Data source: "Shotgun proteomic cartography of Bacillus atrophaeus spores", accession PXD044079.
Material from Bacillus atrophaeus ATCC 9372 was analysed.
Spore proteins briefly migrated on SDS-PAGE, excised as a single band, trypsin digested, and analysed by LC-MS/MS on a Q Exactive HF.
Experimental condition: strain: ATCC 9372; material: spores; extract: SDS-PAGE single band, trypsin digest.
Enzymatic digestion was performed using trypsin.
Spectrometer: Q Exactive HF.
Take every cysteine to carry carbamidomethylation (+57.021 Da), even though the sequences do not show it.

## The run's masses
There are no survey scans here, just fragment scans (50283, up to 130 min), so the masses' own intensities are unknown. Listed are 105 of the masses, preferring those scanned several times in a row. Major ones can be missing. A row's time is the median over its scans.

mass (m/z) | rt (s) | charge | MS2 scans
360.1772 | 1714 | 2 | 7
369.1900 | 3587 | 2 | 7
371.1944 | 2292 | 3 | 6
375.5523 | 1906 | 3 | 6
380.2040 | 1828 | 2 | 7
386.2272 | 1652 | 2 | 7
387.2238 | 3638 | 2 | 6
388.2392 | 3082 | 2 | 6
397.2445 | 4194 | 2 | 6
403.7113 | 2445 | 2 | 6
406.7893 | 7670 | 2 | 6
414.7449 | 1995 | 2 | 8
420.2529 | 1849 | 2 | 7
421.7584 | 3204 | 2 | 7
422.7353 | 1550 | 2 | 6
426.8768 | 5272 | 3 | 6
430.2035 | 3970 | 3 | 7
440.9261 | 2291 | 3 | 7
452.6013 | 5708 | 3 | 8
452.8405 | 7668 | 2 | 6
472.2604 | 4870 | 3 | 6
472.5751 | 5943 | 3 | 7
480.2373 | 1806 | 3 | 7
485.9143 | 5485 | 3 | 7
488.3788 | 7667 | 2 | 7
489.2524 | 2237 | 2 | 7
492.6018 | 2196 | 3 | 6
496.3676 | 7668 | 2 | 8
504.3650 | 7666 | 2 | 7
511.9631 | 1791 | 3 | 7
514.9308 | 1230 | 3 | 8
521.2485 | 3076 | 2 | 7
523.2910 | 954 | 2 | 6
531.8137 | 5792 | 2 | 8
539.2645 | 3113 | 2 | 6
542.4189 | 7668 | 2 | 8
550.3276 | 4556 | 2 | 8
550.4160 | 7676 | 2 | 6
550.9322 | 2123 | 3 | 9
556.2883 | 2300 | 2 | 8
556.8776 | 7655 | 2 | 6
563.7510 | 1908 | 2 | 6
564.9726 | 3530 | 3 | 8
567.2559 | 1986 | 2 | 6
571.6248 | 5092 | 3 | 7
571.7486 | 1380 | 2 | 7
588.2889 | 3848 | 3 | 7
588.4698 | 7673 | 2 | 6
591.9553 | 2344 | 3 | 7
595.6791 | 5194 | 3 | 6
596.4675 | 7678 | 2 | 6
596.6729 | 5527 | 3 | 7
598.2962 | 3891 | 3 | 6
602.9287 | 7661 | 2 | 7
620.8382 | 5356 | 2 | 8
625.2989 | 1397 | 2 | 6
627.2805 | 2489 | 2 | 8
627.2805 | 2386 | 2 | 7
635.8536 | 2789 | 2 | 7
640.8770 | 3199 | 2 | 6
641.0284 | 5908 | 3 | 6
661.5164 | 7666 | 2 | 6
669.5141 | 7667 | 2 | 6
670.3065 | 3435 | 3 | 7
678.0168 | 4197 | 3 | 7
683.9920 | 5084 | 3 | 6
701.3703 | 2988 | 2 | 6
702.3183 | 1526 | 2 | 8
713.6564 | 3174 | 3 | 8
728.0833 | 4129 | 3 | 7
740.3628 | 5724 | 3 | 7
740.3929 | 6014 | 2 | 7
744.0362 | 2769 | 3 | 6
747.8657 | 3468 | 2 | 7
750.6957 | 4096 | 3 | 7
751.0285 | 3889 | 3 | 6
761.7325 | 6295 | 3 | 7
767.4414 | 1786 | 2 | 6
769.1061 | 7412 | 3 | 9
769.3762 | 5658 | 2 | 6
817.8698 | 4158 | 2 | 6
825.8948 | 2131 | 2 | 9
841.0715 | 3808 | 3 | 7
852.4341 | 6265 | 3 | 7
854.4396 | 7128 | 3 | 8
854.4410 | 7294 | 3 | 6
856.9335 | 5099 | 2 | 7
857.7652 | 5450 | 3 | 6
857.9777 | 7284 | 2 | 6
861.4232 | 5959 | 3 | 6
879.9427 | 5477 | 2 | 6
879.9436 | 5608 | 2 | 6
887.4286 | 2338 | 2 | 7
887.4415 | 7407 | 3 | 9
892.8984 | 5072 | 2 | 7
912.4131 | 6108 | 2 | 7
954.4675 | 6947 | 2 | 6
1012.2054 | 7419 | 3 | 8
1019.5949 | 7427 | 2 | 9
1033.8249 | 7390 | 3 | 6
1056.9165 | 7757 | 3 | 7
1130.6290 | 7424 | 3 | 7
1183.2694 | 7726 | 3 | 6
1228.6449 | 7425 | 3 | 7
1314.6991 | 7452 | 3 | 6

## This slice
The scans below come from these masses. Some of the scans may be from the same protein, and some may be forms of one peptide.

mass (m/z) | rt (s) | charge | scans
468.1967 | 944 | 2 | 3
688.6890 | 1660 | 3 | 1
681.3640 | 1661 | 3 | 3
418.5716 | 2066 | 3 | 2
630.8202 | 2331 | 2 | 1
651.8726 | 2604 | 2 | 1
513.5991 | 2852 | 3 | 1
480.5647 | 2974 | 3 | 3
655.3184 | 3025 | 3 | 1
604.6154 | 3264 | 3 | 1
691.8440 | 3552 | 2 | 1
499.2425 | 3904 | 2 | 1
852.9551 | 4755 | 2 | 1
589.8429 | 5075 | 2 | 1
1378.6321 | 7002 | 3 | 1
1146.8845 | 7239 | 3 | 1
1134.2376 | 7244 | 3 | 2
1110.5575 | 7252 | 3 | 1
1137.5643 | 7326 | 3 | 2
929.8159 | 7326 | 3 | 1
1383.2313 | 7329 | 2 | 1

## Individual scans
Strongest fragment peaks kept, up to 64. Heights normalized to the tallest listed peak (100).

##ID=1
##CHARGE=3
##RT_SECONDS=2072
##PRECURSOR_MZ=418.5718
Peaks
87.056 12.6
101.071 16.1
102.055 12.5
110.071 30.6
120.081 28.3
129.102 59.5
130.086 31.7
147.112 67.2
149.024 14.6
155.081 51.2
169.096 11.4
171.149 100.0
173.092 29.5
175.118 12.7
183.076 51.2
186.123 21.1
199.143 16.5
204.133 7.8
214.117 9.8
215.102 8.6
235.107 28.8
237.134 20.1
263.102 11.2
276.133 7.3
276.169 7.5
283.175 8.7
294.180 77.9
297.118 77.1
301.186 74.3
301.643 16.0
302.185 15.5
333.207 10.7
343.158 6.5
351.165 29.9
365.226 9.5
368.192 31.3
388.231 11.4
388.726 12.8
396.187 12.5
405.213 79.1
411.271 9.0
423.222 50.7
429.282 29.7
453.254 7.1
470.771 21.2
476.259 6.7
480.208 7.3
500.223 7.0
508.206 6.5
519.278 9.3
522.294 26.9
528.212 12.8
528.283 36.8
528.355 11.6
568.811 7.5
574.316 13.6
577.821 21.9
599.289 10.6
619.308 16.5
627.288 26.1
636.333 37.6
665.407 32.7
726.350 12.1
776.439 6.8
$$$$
Explained peaks:
147.112 y1
204.133 y2
301.186 y3
429.282 y4
665.407 y6
333.207 y6(2+)
470.771 y8(2+)
528.283 y9(2+)
577.821 y10(2+)
199.143 b2
726.350 b6
129.102 y1-18
130.086 y1-17
186.123 y2-18
283.175 y3-18
411.271 y4-18
776.439 y7-17
388.726 y7-17(2+)
519.278 y9-18(2+)
568.811 y10-18(2+)
171.149 a2
365.226 HVK internal
101.071 immonium Q
110.071 immonium H
120.081 immonium F
Possible peptides:
#1 VVDFQHVKPGK (confidence 99%)

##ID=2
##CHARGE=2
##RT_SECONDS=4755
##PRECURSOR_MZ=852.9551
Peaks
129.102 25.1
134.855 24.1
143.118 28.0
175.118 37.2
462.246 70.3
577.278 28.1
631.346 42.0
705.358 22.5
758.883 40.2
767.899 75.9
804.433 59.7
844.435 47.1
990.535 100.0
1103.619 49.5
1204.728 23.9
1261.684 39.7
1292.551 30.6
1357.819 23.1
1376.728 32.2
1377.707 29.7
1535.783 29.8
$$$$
Explained peaks:
175.118 y1
462.246 y4
577.278 y5
705.358 y6
804.433 y7
990.535 y9
1103.619 y10
1261.684 y12
631.346 y12(2+)
1376.728 y13
767.899 y15(2+)
758.883 y15-18(2+)
143.118 a2
844.435 precursor-17(2+)
Possible peptides:
#1 AVGTDGTLSVVKDVGMR (confidence 99%)

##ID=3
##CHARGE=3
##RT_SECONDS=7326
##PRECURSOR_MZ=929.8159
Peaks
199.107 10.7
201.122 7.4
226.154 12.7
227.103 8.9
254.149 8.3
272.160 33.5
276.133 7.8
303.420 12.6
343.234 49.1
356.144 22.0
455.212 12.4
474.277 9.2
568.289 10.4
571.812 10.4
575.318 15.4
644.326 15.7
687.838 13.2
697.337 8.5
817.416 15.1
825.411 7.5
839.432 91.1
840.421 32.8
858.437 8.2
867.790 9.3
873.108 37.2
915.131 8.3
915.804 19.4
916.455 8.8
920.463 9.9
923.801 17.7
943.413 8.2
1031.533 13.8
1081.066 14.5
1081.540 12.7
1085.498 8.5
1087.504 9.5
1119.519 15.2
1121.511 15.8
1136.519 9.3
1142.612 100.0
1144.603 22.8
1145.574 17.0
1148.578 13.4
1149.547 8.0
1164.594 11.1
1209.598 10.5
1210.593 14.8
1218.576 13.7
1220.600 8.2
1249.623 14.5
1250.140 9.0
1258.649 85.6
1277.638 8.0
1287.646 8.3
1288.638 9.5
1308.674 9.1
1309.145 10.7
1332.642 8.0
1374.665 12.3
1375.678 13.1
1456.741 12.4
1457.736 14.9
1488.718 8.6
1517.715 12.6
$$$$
Explained peaks:
343.234 y3
474.277 y4
575.318 y5
1142.612 y10
571.812 y10(2+)
1031.533 y18(2+)
1081.066 y19(2+)
1145.574 y20(2+)
1258.649 y22(2+)
839.432 y22(3+)
1309.145 y23(2+)
873.108 y23(3+)
272.160 b3
1119.519 b10
1218.576 b11
1517.715 b14
1249.623 y22-18(2+)
1250.140 y22-17(2+)
254.149 b3-18
920.463 b17-18(2+)
1148.578 b21-18(2+)
923.801 precursor-18(3+)
199.107 TP internal
226.154 KP internal
227.103 PE internal
356.144 PEE internal
455.212 PEEV internal
Possible peptides:
#1 GLTPEEVLEEVLGEKPDILETMPVK + a sodium ion in place of a proton (+21.982 Da) (site open) (confidence 90%)

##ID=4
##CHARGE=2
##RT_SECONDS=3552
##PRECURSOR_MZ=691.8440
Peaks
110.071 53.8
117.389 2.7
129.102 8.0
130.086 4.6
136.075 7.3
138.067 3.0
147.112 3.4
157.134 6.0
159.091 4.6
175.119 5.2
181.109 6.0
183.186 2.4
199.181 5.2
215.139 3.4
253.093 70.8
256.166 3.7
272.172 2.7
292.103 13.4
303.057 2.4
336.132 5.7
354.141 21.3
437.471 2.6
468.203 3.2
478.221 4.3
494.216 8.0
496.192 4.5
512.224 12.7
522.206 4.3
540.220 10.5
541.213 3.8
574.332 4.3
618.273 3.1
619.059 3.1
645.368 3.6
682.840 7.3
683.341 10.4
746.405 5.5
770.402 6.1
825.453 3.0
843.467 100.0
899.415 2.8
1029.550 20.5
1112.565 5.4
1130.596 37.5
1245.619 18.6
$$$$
Explained peaks:
175.119 y1
574.332 y6
645.368 y7
843.467 y9
1029.550 y10
1130.596 y11
1245.619 y12
253.093 b2
354.141 b3
540.220 b4
825.453 y9-18
336.132 b3-18
522.206 b4-18
512.224 a4
682.840 precursor-18(2+)
256.166 AAI internal
110.071 immonium H
159.091 immonium W
683.341 precursor-18(2+)+i
Possible peptides:
#1 HDTWPTASAAIGR (confidence 99%)

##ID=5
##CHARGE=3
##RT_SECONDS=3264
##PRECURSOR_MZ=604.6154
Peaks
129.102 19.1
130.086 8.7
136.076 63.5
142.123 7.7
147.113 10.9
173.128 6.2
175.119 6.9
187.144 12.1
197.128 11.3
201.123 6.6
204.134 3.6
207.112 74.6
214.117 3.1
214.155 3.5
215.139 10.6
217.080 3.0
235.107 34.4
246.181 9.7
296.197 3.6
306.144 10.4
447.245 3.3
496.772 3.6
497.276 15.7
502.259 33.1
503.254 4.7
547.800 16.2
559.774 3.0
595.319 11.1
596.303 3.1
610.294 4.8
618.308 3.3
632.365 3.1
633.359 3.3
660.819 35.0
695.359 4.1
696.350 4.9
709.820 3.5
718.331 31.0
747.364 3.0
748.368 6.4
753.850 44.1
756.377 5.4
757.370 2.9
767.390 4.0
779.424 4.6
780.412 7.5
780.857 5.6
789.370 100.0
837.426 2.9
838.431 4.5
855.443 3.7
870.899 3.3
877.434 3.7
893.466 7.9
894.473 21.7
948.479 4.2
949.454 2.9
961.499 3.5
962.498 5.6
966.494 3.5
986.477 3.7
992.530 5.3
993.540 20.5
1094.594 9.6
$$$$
Explained peaks:
175.119 y1
502.259 y8(2+)
559.774 y9(2+)
610.294 y10(2+)
660.819 y11(2+)
718.331 y12(2+)
753.850 y13(2+)
789.370 y14(2+)
870.899 y15(2+)
235.107 b2
306.144 b3
756.377 y6-17
855.443 y7-17
986.477 y8-17
709.820 y12-17(2+)
780.857 y14-17(2+)
207.112 a2
214.117 VN internal
217.080 DT internal
136.076 immonium Y
Possible peptides:
#1 AYAADTTDMVNEAQRR (confidence 99%)

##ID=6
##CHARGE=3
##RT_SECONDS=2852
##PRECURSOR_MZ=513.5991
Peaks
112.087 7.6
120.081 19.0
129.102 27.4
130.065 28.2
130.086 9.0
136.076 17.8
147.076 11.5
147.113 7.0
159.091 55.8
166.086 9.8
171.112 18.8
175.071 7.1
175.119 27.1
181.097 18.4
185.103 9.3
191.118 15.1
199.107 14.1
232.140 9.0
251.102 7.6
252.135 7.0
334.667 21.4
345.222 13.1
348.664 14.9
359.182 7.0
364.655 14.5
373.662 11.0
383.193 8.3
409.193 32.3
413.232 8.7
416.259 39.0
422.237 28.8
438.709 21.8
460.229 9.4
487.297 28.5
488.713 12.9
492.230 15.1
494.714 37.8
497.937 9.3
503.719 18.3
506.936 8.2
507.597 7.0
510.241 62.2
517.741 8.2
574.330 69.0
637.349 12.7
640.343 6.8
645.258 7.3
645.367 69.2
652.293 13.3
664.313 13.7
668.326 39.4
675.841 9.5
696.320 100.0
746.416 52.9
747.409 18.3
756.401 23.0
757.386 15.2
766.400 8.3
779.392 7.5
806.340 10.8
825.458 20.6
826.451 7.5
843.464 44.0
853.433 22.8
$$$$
Compared with scan 4, the neutral mass is about 156.10 Da heavier. Recurring here: scan 4's y1, y6, y7 and y9. Shifted by that mass: that scan's b2 to 409.193 (b3 here), b3 to 510.241 (b4 here), b4 to 696.320 (b5 here).
Explained peaks:
175.119 y1
232.140 y2
345.222 y3
416.259 y4
487.297 y5
574.330 y6
645.367 y7
746.416 y8
843.464 y9
422.237 y9(2+)
409.193 b3
510.241 b4
696.320 b5
348.664 b5(2+)
825.458 y9-18
413.232 y9-18(2+)
492.230 b4-18
438.709 b7-18(2+)
517.741 b9-18(2+)
668.326 a5
507.597 precursor-18(3+)
171.112 IG internal
181.097 PT-18 internal
199.107 PT internal
112.087 immonium R-17
159.091 immonium W
Possible peptides:
#1 RHDTWPTASAAIGR (confidence 99%)

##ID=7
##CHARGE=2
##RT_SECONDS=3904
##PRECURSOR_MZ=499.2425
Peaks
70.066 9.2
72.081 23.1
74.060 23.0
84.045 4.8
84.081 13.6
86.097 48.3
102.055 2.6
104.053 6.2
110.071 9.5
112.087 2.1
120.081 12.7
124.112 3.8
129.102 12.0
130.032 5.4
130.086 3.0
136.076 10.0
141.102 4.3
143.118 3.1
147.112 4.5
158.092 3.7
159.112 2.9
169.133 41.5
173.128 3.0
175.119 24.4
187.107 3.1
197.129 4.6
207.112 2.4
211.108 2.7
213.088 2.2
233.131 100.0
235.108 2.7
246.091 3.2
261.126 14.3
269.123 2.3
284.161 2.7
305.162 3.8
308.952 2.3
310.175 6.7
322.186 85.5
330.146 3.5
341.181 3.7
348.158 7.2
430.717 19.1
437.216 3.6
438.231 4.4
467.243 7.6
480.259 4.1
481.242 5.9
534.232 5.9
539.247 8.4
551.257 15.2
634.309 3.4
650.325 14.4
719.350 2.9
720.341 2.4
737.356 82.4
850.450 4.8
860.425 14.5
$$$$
Explained peaks:
175.119 y1
322.186 y2
437.216 y3
551.257 y4
650.325 y5
737.356 y6
261.126 b2
348.158 b3
158.092 y1-17
305.162 y2-17
534.232 y4-17
719.350 y6-18
197.129 b2-64
284.161 b3-64
330.146 b3-18
233.131 a2
467.243 precursor-64(2+)
159.112 SV-28 internal
187.107 SV internal
72.081 immonium V
86.097 immonium L/I
104.053 immonium M
112.087 immonium R-17
120.081 immonium F
Possible peptides:
#1 M(+15.99)ISVNDFR (confidence 99%)

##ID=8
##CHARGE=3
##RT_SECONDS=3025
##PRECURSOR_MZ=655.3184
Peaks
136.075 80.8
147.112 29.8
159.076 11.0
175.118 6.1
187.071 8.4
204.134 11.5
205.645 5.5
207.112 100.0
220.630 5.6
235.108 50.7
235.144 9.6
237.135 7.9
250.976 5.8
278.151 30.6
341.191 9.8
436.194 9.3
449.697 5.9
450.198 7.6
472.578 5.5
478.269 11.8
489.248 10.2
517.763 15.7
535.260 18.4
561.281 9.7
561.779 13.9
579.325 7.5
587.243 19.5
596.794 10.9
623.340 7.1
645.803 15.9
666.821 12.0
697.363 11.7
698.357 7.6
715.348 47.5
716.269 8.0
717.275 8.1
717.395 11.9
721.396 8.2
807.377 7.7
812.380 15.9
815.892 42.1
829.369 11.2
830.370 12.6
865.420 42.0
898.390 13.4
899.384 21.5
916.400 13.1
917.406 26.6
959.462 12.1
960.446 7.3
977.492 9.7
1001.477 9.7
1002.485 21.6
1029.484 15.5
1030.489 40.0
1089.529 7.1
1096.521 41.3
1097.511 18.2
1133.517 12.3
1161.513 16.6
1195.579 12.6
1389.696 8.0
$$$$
Explained peaks:
147.112 y1
204.134 y2
341.191 y3
697.363 y6
812.380 y7
959.462 y8
1096.521 y9
1195.579 y10
666.821 y11(2+)
715.348 y12(2+)
815.892 y14(2+)
865.420 y15(2+)
235.108 b2
535.260 b5
807.377 y14-17(2+)
207.112 a2
237.135 HV internal
436.194 SNPH internal
136.075 immonium Y
Possible peptides:
#1 AYVSNPHVHFDLNEHGK (confidence 99%)
Further peaks fit a co-eluting peptide: REEGDEISLMK/2 at m/z 653.82, with y2 278.151, y4 478.269, b5 587.243, b7 829.369, b8 916.400, b9 1029.484

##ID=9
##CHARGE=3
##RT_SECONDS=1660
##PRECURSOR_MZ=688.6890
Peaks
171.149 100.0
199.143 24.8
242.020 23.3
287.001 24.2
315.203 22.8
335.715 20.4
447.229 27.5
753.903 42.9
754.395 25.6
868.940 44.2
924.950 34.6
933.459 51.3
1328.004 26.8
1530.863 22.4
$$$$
Explained peaks:
315.203 y3
753.903 y16(2+)
868.940 y18(2+)
933.459 y19(2+)
199.143 b2
924.950 y19-17(2+)
171.149 a2
Possible peptides:
#1 VVETEPGIKGDTASGGTKPAK + a sodium ion in place of a proton (+21.982 Da) (site open) (confidence 40%)

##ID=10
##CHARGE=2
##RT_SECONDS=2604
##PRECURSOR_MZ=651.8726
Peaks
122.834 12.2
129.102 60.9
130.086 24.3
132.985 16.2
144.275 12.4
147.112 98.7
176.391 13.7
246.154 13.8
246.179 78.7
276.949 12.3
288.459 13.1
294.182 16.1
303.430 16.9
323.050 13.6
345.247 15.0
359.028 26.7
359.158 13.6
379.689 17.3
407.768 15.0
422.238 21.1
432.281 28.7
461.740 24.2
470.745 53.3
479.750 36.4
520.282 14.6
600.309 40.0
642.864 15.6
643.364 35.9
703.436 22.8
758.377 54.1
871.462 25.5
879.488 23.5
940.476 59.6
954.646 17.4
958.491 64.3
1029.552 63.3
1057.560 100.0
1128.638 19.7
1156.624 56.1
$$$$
Explained peaks:
147.112 y1
246.179 y2
345.247 y3
432.281 y4
703.436 y7
600.309 b6
758.377 b8
379.689 b8(2+)
871.462 b9
958.491 b10
479.750 b10(2+)
1057.560 b11
1156.624 b12
129.102 y1-18
130.086 y1-17
940.476 b10-18
470.745 b10-18(2+)
520.282 b11-18(2+)
1128.638 a12
642.864 precursor-18(2+)
643.364 precursor-17(2+)
Possible peptides:
#1 RAVGTDGTLSVVK (confidence 99%)

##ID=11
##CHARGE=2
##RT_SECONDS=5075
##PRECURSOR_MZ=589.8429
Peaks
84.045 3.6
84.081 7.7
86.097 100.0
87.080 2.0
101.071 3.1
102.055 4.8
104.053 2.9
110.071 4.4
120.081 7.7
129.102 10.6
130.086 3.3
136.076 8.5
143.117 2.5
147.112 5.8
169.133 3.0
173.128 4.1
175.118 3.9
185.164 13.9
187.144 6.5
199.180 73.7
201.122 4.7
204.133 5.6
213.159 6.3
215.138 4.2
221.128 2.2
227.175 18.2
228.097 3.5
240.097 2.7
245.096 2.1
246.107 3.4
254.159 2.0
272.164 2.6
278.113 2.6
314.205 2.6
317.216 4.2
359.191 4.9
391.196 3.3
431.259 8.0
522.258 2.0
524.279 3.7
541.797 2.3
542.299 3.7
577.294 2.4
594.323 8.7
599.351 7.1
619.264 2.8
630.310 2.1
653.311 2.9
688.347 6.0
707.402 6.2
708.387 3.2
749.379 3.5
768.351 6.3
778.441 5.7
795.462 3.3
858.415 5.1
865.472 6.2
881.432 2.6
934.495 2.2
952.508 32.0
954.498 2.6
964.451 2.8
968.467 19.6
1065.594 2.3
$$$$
Explained peaks:
147.112 y1
204.133 y2
317.216 y3
431.259 y4
594.323 y5
707.402 y6
778.441 y7
865.472 y8
952.508 y9
1065.594 y10
227.175 b2
314.205 b3
129.102 y1-18
130.086 y1-17
577.294 y5-17
934.495 y9-18
199.180 a2
173.128 IS-28 internal
201.122 IS internal
228.097 SSA-18 internal
246.107 SSA internal
278.113 YN internal
359.191 ISSA internal
391.196 LYN internal
84.081 immonium K-17
86.097 immonium L/I
136.076 immonium Y
Possible peptides:
#1 LISSALYNIGK (confidence 99%)
Further peaks fit a co-eluting peptide: LVSLDEYVSR/2 at m/z 590.81, with y1 175.118, b2 213.159, y4 524.279, y6 768.351, y7 881.432, y8 968.467

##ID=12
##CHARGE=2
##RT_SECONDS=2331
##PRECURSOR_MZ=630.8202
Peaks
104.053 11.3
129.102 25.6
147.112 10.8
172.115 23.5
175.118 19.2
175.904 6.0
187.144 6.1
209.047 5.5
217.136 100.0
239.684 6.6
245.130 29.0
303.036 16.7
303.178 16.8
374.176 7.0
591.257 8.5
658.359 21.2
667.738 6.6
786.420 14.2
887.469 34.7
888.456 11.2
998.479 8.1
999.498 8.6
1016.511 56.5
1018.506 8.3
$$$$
Explained peaks:
175.118 y1
303.178 y2
658.359 y5
786.420 y6
887.469 y7
1016.511 y8
245.130 b2
374.176 b3
217.136 a2
104.053 immonium M
Possible peptides:
#1 MIETQNQIQR (confidence 99%)

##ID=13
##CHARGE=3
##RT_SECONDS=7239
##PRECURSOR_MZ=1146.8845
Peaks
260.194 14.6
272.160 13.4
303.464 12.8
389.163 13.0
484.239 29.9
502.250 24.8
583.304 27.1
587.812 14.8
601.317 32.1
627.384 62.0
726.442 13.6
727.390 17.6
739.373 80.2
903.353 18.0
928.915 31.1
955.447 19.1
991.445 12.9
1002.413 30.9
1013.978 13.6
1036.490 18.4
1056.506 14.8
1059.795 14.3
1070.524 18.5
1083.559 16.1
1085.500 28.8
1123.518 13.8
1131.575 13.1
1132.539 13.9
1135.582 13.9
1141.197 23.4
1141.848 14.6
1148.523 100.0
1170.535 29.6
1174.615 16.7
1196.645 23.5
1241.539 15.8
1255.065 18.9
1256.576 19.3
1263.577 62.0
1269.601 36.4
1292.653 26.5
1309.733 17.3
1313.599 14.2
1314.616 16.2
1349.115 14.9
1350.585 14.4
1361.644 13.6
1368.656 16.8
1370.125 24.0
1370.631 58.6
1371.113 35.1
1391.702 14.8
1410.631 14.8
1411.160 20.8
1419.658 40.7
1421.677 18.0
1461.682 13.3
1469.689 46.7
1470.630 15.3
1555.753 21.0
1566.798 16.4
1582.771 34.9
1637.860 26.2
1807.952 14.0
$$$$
Explained peaks:
739.373 y7
955.447 y9
1056.506 y10
1170.535 y11
1269.601 y12
1368.656 y13
1263.577 y23(2+)
1370.125 y25(2+)
1419.658 y26(2+)
389.163 b4
502.250 b5
601.317 b6
1255.065 y23-17(2+)
1411.160 y26-17(2+)
484.239 b5-18
583.304 b6-18
1141.197 precursor-17(3+)
272.160 TGL internal
1370.631 y25(2+)+i
Possible peptides:
#1 TETGLVVNVPFFVNEGDTLVVNTTDGSYVSRA, carrying a calcium ion in place of two protons (+37.947 Da) at an undetermined site (confidence 40%)

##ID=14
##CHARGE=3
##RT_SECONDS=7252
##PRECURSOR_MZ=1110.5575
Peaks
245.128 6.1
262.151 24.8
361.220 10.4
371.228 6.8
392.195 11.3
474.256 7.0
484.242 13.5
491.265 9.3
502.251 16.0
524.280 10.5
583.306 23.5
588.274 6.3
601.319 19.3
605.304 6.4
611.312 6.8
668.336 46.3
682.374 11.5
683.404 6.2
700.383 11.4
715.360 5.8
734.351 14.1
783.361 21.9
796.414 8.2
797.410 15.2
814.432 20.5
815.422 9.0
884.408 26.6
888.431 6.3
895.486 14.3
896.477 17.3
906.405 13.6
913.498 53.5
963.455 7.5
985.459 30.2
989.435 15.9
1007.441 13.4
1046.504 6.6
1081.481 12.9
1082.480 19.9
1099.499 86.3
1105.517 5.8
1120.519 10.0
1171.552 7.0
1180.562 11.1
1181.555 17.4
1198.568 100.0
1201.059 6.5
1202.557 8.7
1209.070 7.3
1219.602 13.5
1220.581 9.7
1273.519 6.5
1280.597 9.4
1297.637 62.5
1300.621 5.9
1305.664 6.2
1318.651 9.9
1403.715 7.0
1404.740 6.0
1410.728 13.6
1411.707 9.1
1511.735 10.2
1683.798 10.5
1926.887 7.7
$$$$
Explained peaks:
262.151 y2
361.220 y3
524.280 y4
611.312 y5
668.336 y6
783.361 y7
884.408 y8
985.459 y9
1099.499 y10
1198.568 y11
1297.637 y12
1410.728 y13
1683.798 y16
1926.887 y18
1209.070 y22(2+)
502.251 b5
601.319 b6
700.383 b7
814.432 b8
913.498 b9
245.128 y2-17
1081.481 y10-18
1082.480 y10-17
1180.562 y11-18
1181.555 y11-17
1280.597 y12-17
484.242 b5-18
583.306 b6-18
682.374 b7-18
796.414 b8-18
797.410 b8-17
895.486 b9-18
896.477 b9-17
474.256 a5
371.228 TGLV internal
392.195 PFF internal
491.265 VPFF internal
605.304 PFFVN internal
734.351 PFFVNE internal
Possible peptides:
#1 TETGLVVNVPFFVNEGDTLVVNTTDGSYVSR (confidence 99%)

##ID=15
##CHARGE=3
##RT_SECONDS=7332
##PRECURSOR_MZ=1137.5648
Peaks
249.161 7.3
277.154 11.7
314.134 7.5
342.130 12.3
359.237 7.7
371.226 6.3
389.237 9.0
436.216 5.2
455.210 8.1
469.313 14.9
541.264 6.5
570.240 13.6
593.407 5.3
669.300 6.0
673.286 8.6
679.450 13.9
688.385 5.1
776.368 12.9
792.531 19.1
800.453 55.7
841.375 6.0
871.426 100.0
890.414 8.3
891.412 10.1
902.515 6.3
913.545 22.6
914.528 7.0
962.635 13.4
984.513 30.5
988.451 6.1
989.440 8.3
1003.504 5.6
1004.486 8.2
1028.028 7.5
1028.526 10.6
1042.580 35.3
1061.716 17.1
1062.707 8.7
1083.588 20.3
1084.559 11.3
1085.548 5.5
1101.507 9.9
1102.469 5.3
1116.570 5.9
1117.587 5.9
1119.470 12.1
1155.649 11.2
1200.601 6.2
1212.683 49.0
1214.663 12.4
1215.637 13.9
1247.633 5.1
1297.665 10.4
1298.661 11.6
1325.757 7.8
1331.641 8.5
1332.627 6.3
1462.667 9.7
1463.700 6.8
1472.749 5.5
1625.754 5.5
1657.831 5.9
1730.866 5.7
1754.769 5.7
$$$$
Explained peaks:
389.237 y3
800.453 y7
913.545 y8
1042.580 y9
1155.649 y10
1212.683 y11
1325.757 y12
277.154 b2
1200.601 b10
1331.641 b11
1462.667 b12
1625.754 b13
1754.769 b14
371.226 y3-18
249.161 a2
Possible peptides:
#1 YLLENMSVHIMMYETETLGIELPNTVELK (confidence 90%)

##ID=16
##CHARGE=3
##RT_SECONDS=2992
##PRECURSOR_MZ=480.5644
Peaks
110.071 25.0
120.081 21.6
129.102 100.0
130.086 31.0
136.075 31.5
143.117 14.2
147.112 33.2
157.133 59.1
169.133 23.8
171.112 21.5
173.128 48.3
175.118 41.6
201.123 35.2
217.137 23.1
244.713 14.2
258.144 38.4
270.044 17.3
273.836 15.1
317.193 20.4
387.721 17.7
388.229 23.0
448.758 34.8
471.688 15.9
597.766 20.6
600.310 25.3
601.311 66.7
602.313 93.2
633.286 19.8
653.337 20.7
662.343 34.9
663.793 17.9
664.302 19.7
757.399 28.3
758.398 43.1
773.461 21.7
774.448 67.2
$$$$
Explained peaks: no ion series assigned
Possible peptides: unassigned

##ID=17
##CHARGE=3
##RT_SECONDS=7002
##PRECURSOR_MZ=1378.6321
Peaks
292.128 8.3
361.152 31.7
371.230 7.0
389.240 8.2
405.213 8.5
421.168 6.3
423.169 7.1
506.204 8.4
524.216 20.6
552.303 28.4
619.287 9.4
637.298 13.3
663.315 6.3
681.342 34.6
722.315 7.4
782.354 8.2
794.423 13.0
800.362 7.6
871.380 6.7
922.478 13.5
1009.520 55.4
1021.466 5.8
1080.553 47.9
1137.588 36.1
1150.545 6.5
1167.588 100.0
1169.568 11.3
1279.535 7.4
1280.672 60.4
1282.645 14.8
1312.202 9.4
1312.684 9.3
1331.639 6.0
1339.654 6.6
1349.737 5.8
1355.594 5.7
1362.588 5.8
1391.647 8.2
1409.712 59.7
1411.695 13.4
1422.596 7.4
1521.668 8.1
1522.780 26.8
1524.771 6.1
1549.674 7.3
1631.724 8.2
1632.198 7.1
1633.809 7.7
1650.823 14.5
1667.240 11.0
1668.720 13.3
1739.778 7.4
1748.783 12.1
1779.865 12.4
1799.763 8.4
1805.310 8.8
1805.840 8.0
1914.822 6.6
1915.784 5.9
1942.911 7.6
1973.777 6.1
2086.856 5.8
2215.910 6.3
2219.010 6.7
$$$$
Explained peaks:
389.240 y3
552.303 y4
681.342 y5
794.423 y6
922.478 y7
1009.520 y8
1080.553 y9
1167.588 y10
1280.672 y11
1409.712 y12
1522.780 y13
1631.724 y28(2+)
1667.240 y29(2+)
1748.783 y30(2+)
1805.310 y31(2+)
361.152 b3
524.216 b4
637.298 b5
800.362 b6
1422.596 b12
1521.668 b13
1668.720 b14
1799.763 b15
1914.822 b16
1362.588 b23(2+)
371.230 y3-18
1150.545 y10-17
1633.809 y14-18
1739.778 y30-18(2+)
506.204 b4-18
619.287 b5-18
782.354 b6-18
292.128 QY internal
405.213 QYL internal
423.169 MQY internal
Possible peptides:
#1 TMQYLYANGDQHVFMDTSSYEQ(+0.98)LELSASQIEYELK isolated at M+1 (confidence 80%)
#2 TMQYLYAN(+0.98)GDQHVFMDTSSYEQLELSASQIEYELK isolated at M+1 (confidence 10%)

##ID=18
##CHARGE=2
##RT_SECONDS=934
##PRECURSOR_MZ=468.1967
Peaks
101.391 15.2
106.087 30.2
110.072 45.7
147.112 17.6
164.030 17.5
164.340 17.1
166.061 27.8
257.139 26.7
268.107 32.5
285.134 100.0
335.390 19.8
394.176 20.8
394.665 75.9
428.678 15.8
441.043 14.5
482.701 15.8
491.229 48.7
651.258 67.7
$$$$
Explained peaks:
147.112 y1
394.176 y3
491.229 y4
651.258 y5
394.665 y6(2+)
285.134 b2
257.139 a2
110.072 immonium H
Possible peptides:
#1 FHCPCSK (confidence 99%)

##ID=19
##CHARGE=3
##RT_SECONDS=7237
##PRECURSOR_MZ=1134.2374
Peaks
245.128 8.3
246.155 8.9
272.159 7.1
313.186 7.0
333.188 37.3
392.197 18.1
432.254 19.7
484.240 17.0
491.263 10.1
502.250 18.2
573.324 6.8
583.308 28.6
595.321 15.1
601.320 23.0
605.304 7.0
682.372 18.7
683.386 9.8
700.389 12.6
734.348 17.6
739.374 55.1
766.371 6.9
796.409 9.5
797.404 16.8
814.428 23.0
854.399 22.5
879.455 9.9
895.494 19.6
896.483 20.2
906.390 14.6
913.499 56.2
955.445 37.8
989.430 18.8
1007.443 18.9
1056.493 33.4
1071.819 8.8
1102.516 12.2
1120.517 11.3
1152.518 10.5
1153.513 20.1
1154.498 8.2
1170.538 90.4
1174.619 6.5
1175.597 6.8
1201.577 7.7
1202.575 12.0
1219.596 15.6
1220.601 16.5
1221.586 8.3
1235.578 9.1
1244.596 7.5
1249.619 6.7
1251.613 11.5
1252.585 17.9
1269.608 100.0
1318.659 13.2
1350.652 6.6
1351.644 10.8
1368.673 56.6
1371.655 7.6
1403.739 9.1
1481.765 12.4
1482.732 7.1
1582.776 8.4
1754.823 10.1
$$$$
Against scan 14, the neutral mass is about 71.04 Da heavier. Recurring here: scan 14's b5, b6, b7, b8 and b9. Moved by the same mass: that scan's y2 to 333.188 (y3 here), y3 to 432.254 (y4 here), y4 to 595.321 (y5 here), y6 to 739.374 (y7 here), y7 to 854.399 (y8 here).
Explained peaks:
246.155 y2
333.188 y3
432.254 y4
595.321 y5
739.374 y7
854.399 y8
955.445 y9
1056.493 y10
1170.538 y11
1269.608 y12
1368.673 y13
1481.765 y14
1244.596 y23(2+)
502.250 b5
601.320 b6
700.389 b7
814.428 b8
913.499 b9
1403.739 b13
1152.518 y11-18
1153.513 y11-17
1252.585 y12-17
1350.652 y13-18
1351.644 y13-17
484.240 b5-18
583.308 b6-18
682.372 b7-18
796.409 b8-18
797.404 b8-17
895.494 b9-18
896.483 b9-17
573.324 a6
245.128 PF internal
272.159 TGL internal
313.186 VVN internal
392.197 PFF internal
491.263 VPFF internal
605.304 PFFVN internal
734.348 PFFVNE internal
Possible peptides:
#1 TETGLVVNVPFFVNEGDTLVVNTTDGSYVSRA (confidence 99%)

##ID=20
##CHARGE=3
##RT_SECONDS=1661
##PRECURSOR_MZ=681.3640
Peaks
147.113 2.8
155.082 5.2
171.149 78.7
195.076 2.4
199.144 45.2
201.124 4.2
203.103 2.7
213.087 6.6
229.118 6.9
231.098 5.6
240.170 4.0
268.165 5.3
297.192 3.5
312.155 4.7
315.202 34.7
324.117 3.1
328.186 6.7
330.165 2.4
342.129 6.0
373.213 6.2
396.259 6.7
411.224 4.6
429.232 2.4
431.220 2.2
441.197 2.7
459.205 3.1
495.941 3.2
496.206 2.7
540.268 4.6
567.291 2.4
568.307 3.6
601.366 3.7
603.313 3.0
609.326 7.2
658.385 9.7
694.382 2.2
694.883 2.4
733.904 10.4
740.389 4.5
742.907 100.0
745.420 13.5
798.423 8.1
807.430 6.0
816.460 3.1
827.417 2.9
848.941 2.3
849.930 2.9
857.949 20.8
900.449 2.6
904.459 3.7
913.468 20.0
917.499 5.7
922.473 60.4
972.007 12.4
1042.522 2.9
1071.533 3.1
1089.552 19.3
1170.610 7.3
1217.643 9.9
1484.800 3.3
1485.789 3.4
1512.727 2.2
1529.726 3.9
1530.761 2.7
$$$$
Explained peaks:
147.113 y1
315.202 y3
601.366 y6
658.385 y7
745.420 y8
373.213 y8(2+)
816.460 y9
917.499 y10
1089.552 y12
1217.643 y13
609.326 y13(2+)
694.382 y15(2+)
1484.800 y16
742.907 y16(2+)
807.430 y17(2+)
857.949 y18(2+)
922.473 y19(2+)
972.007 y20(2+)
199.144 b2
328.186 b3
429.232 b4
201.124 y2-17
297.192 y3-18
1071.533 y12-18
733.904 y16-18(2+)
798.423 y17-18(2+)
848.941 y18-18(2+)
913.468 y19-18(2+)
411.224 b4-18
540.268 b5-18
904.459 b19-17(2+)
171.149 a2
155.082 PG internal
203.103 ET-28 internal
213.087 ET-18 internal
229.118 VE internal
231.098 ET internal
268.165 PGI internal
312.155 VET-18 internal
330.165 VET internal
396.259 PGIK internal
459.205 VETE internal
568.307 PGIKGD internal
694.883 y15(2+)+i
Possible peptides:
#1 VVETEPGIKGDTASGGTKPAK (confidence 99%)

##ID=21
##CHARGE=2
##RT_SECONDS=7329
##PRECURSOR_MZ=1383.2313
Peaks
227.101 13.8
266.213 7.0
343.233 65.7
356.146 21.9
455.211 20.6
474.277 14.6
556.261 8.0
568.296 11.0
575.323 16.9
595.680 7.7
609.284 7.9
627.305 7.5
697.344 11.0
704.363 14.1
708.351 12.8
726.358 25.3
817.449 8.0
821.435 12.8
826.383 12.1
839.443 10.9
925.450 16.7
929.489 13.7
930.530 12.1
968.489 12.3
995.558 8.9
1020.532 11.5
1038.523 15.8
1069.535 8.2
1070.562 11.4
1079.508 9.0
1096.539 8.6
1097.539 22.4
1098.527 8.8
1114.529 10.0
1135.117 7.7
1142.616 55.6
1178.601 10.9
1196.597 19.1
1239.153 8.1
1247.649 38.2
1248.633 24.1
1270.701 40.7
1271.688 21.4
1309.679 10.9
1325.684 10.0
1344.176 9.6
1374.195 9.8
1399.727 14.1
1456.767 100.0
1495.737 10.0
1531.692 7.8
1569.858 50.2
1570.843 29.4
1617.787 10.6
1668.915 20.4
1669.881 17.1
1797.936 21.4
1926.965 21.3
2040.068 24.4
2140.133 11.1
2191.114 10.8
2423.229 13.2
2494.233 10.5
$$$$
Against scan 3, the neutral mass is about 21.98 Da lighter. Recurring here: that scan's y3, y4, y5 and y10. Shifted by that mass, divided by the ion's charge: scan 3's b10 to 1097.539, b11 to 1196.597, b14 to 1495.737, y18(2+) to 1020.532, y22(2+) to 1247.649.
Explained peaks:
343.233 y3
474.277 y4
575.323 y5
704.363 y6
817.449 y7
930.530 y8
1142.616 y10
1270.701 y11
1399.727 y12
1456.767 y13
1569.858 y14
1668.915 y15
1797.936 y16
2040.068 y18
1020.532 y18(2+)
1247.649 y22(2+)
627.305 b6
726.358 b7
839.443 b8
968.489 b9
1097.539 b10
1196.597 b11
1309.679 b12
1495.737 b14
2191.114 b20
2423.229 b22
1239.153 y22-17(2+)
609.284 b6-18
708.351 b7-18
821.435 b8-18
1079.508 b10-18
1178.601 b11-18
1069.535 a10
227.101 PE internal
356.146 PEE internal
455.211 PEEV internal
568.296 PEEVL internal
Possible peptides:
#1 GLTPEEVLEEVLGEKPDILETMPVK (confidence 99%)

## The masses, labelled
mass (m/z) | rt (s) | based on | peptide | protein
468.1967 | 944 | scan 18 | FHCPCSK | hslO
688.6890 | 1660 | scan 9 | VVETEPGIKGDTASGGTKPAK and a sodium ion in place of a proton (+21.982 Da), position not fixed by the fragments (only a guess) | efp, if the peptide is right
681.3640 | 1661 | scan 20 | VVETEPGIKGDTASGGTKPAK | efp
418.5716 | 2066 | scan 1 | VVDFQHVKPGK | efp
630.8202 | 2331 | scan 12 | MIETQNQIQR | Aspartate phosphatase response regulator (A0ABM5LTV4)
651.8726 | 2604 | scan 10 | RAVGTDGTLSVVK | hslO
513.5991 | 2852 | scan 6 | RHDTWPTASAAIGR | hslO
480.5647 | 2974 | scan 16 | unknown | -
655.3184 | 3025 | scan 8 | AYVSNPHVHFDLNEHGK | hslO
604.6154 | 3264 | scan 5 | AYAADTTDMVNEAQRR | hslO
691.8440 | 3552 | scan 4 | HDTWPTASAAIGR | hslO
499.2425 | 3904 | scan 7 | M(+15.99)ISVNDFR | efp
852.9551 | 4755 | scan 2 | AVGTDGTLSVVKDVGMR | hslO
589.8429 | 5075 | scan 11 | LISSALYNIGK | Aspartate phosphatase response regulator (A0ABM5LTV4)
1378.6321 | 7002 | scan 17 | TMQYLYANGDQHVFMDTSSYEQ(+0.98)LELSASQIEYELK isolated at M+1 (uncertain) | efp
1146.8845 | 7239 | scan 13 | TETGLVVNVPFFVNEGDTLVVNTTDGSYVSRA + a calcium ion in place of two protons (+37.947 Da) (site open) (only a guess) | efp, if the peptide is right
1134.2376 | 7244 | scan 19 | TETGLVVNVPFFVNEGDTLVVNTTDGSYVSRA | efp
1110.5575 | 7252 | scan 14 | TETGLVVNVPFFVNEGDTLVVNTTDGSYVSR | efp
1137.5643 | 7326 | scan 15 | YLLENMSVHIMMYETETLGIELPNTVELK | efp
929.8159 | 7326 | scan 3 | GLTPEEVLEEVLGEKPDILETMPVK, carrying a sodium ion in place of a proton (+21.982 Da) at an undetermined site | hslO
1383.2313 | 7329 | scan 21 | GLTPEEVLEEVLGEKPDILETMPVK | hslO

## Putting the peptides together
- Scans 1, 7, 14, 15, 17, 19 and 20: 7 peptides of Elongation factor P (efp, A0ABM5LYV7). These scans cover residues 1-8, 22-32 and 69-185 of its 185 residues. Scans 9 and 13 may belong here too.
- Scans 2, 3, 4, 5, 6, 8, 10, 18 and 21: 8 peptides of 33 kDa chaperonin (hslO, A0ABM5M3H8). These scans cover residues 16-44, 87-103, 108-125 and 208-239 of its 291 residues.
- Scans 11 and 12: 2 peptides of Aspartate phosphatase response regulator (BATR1942_01015, A0ABM5LTV4). These scans cover residues 218-228 and 360-369 of its 376 residues.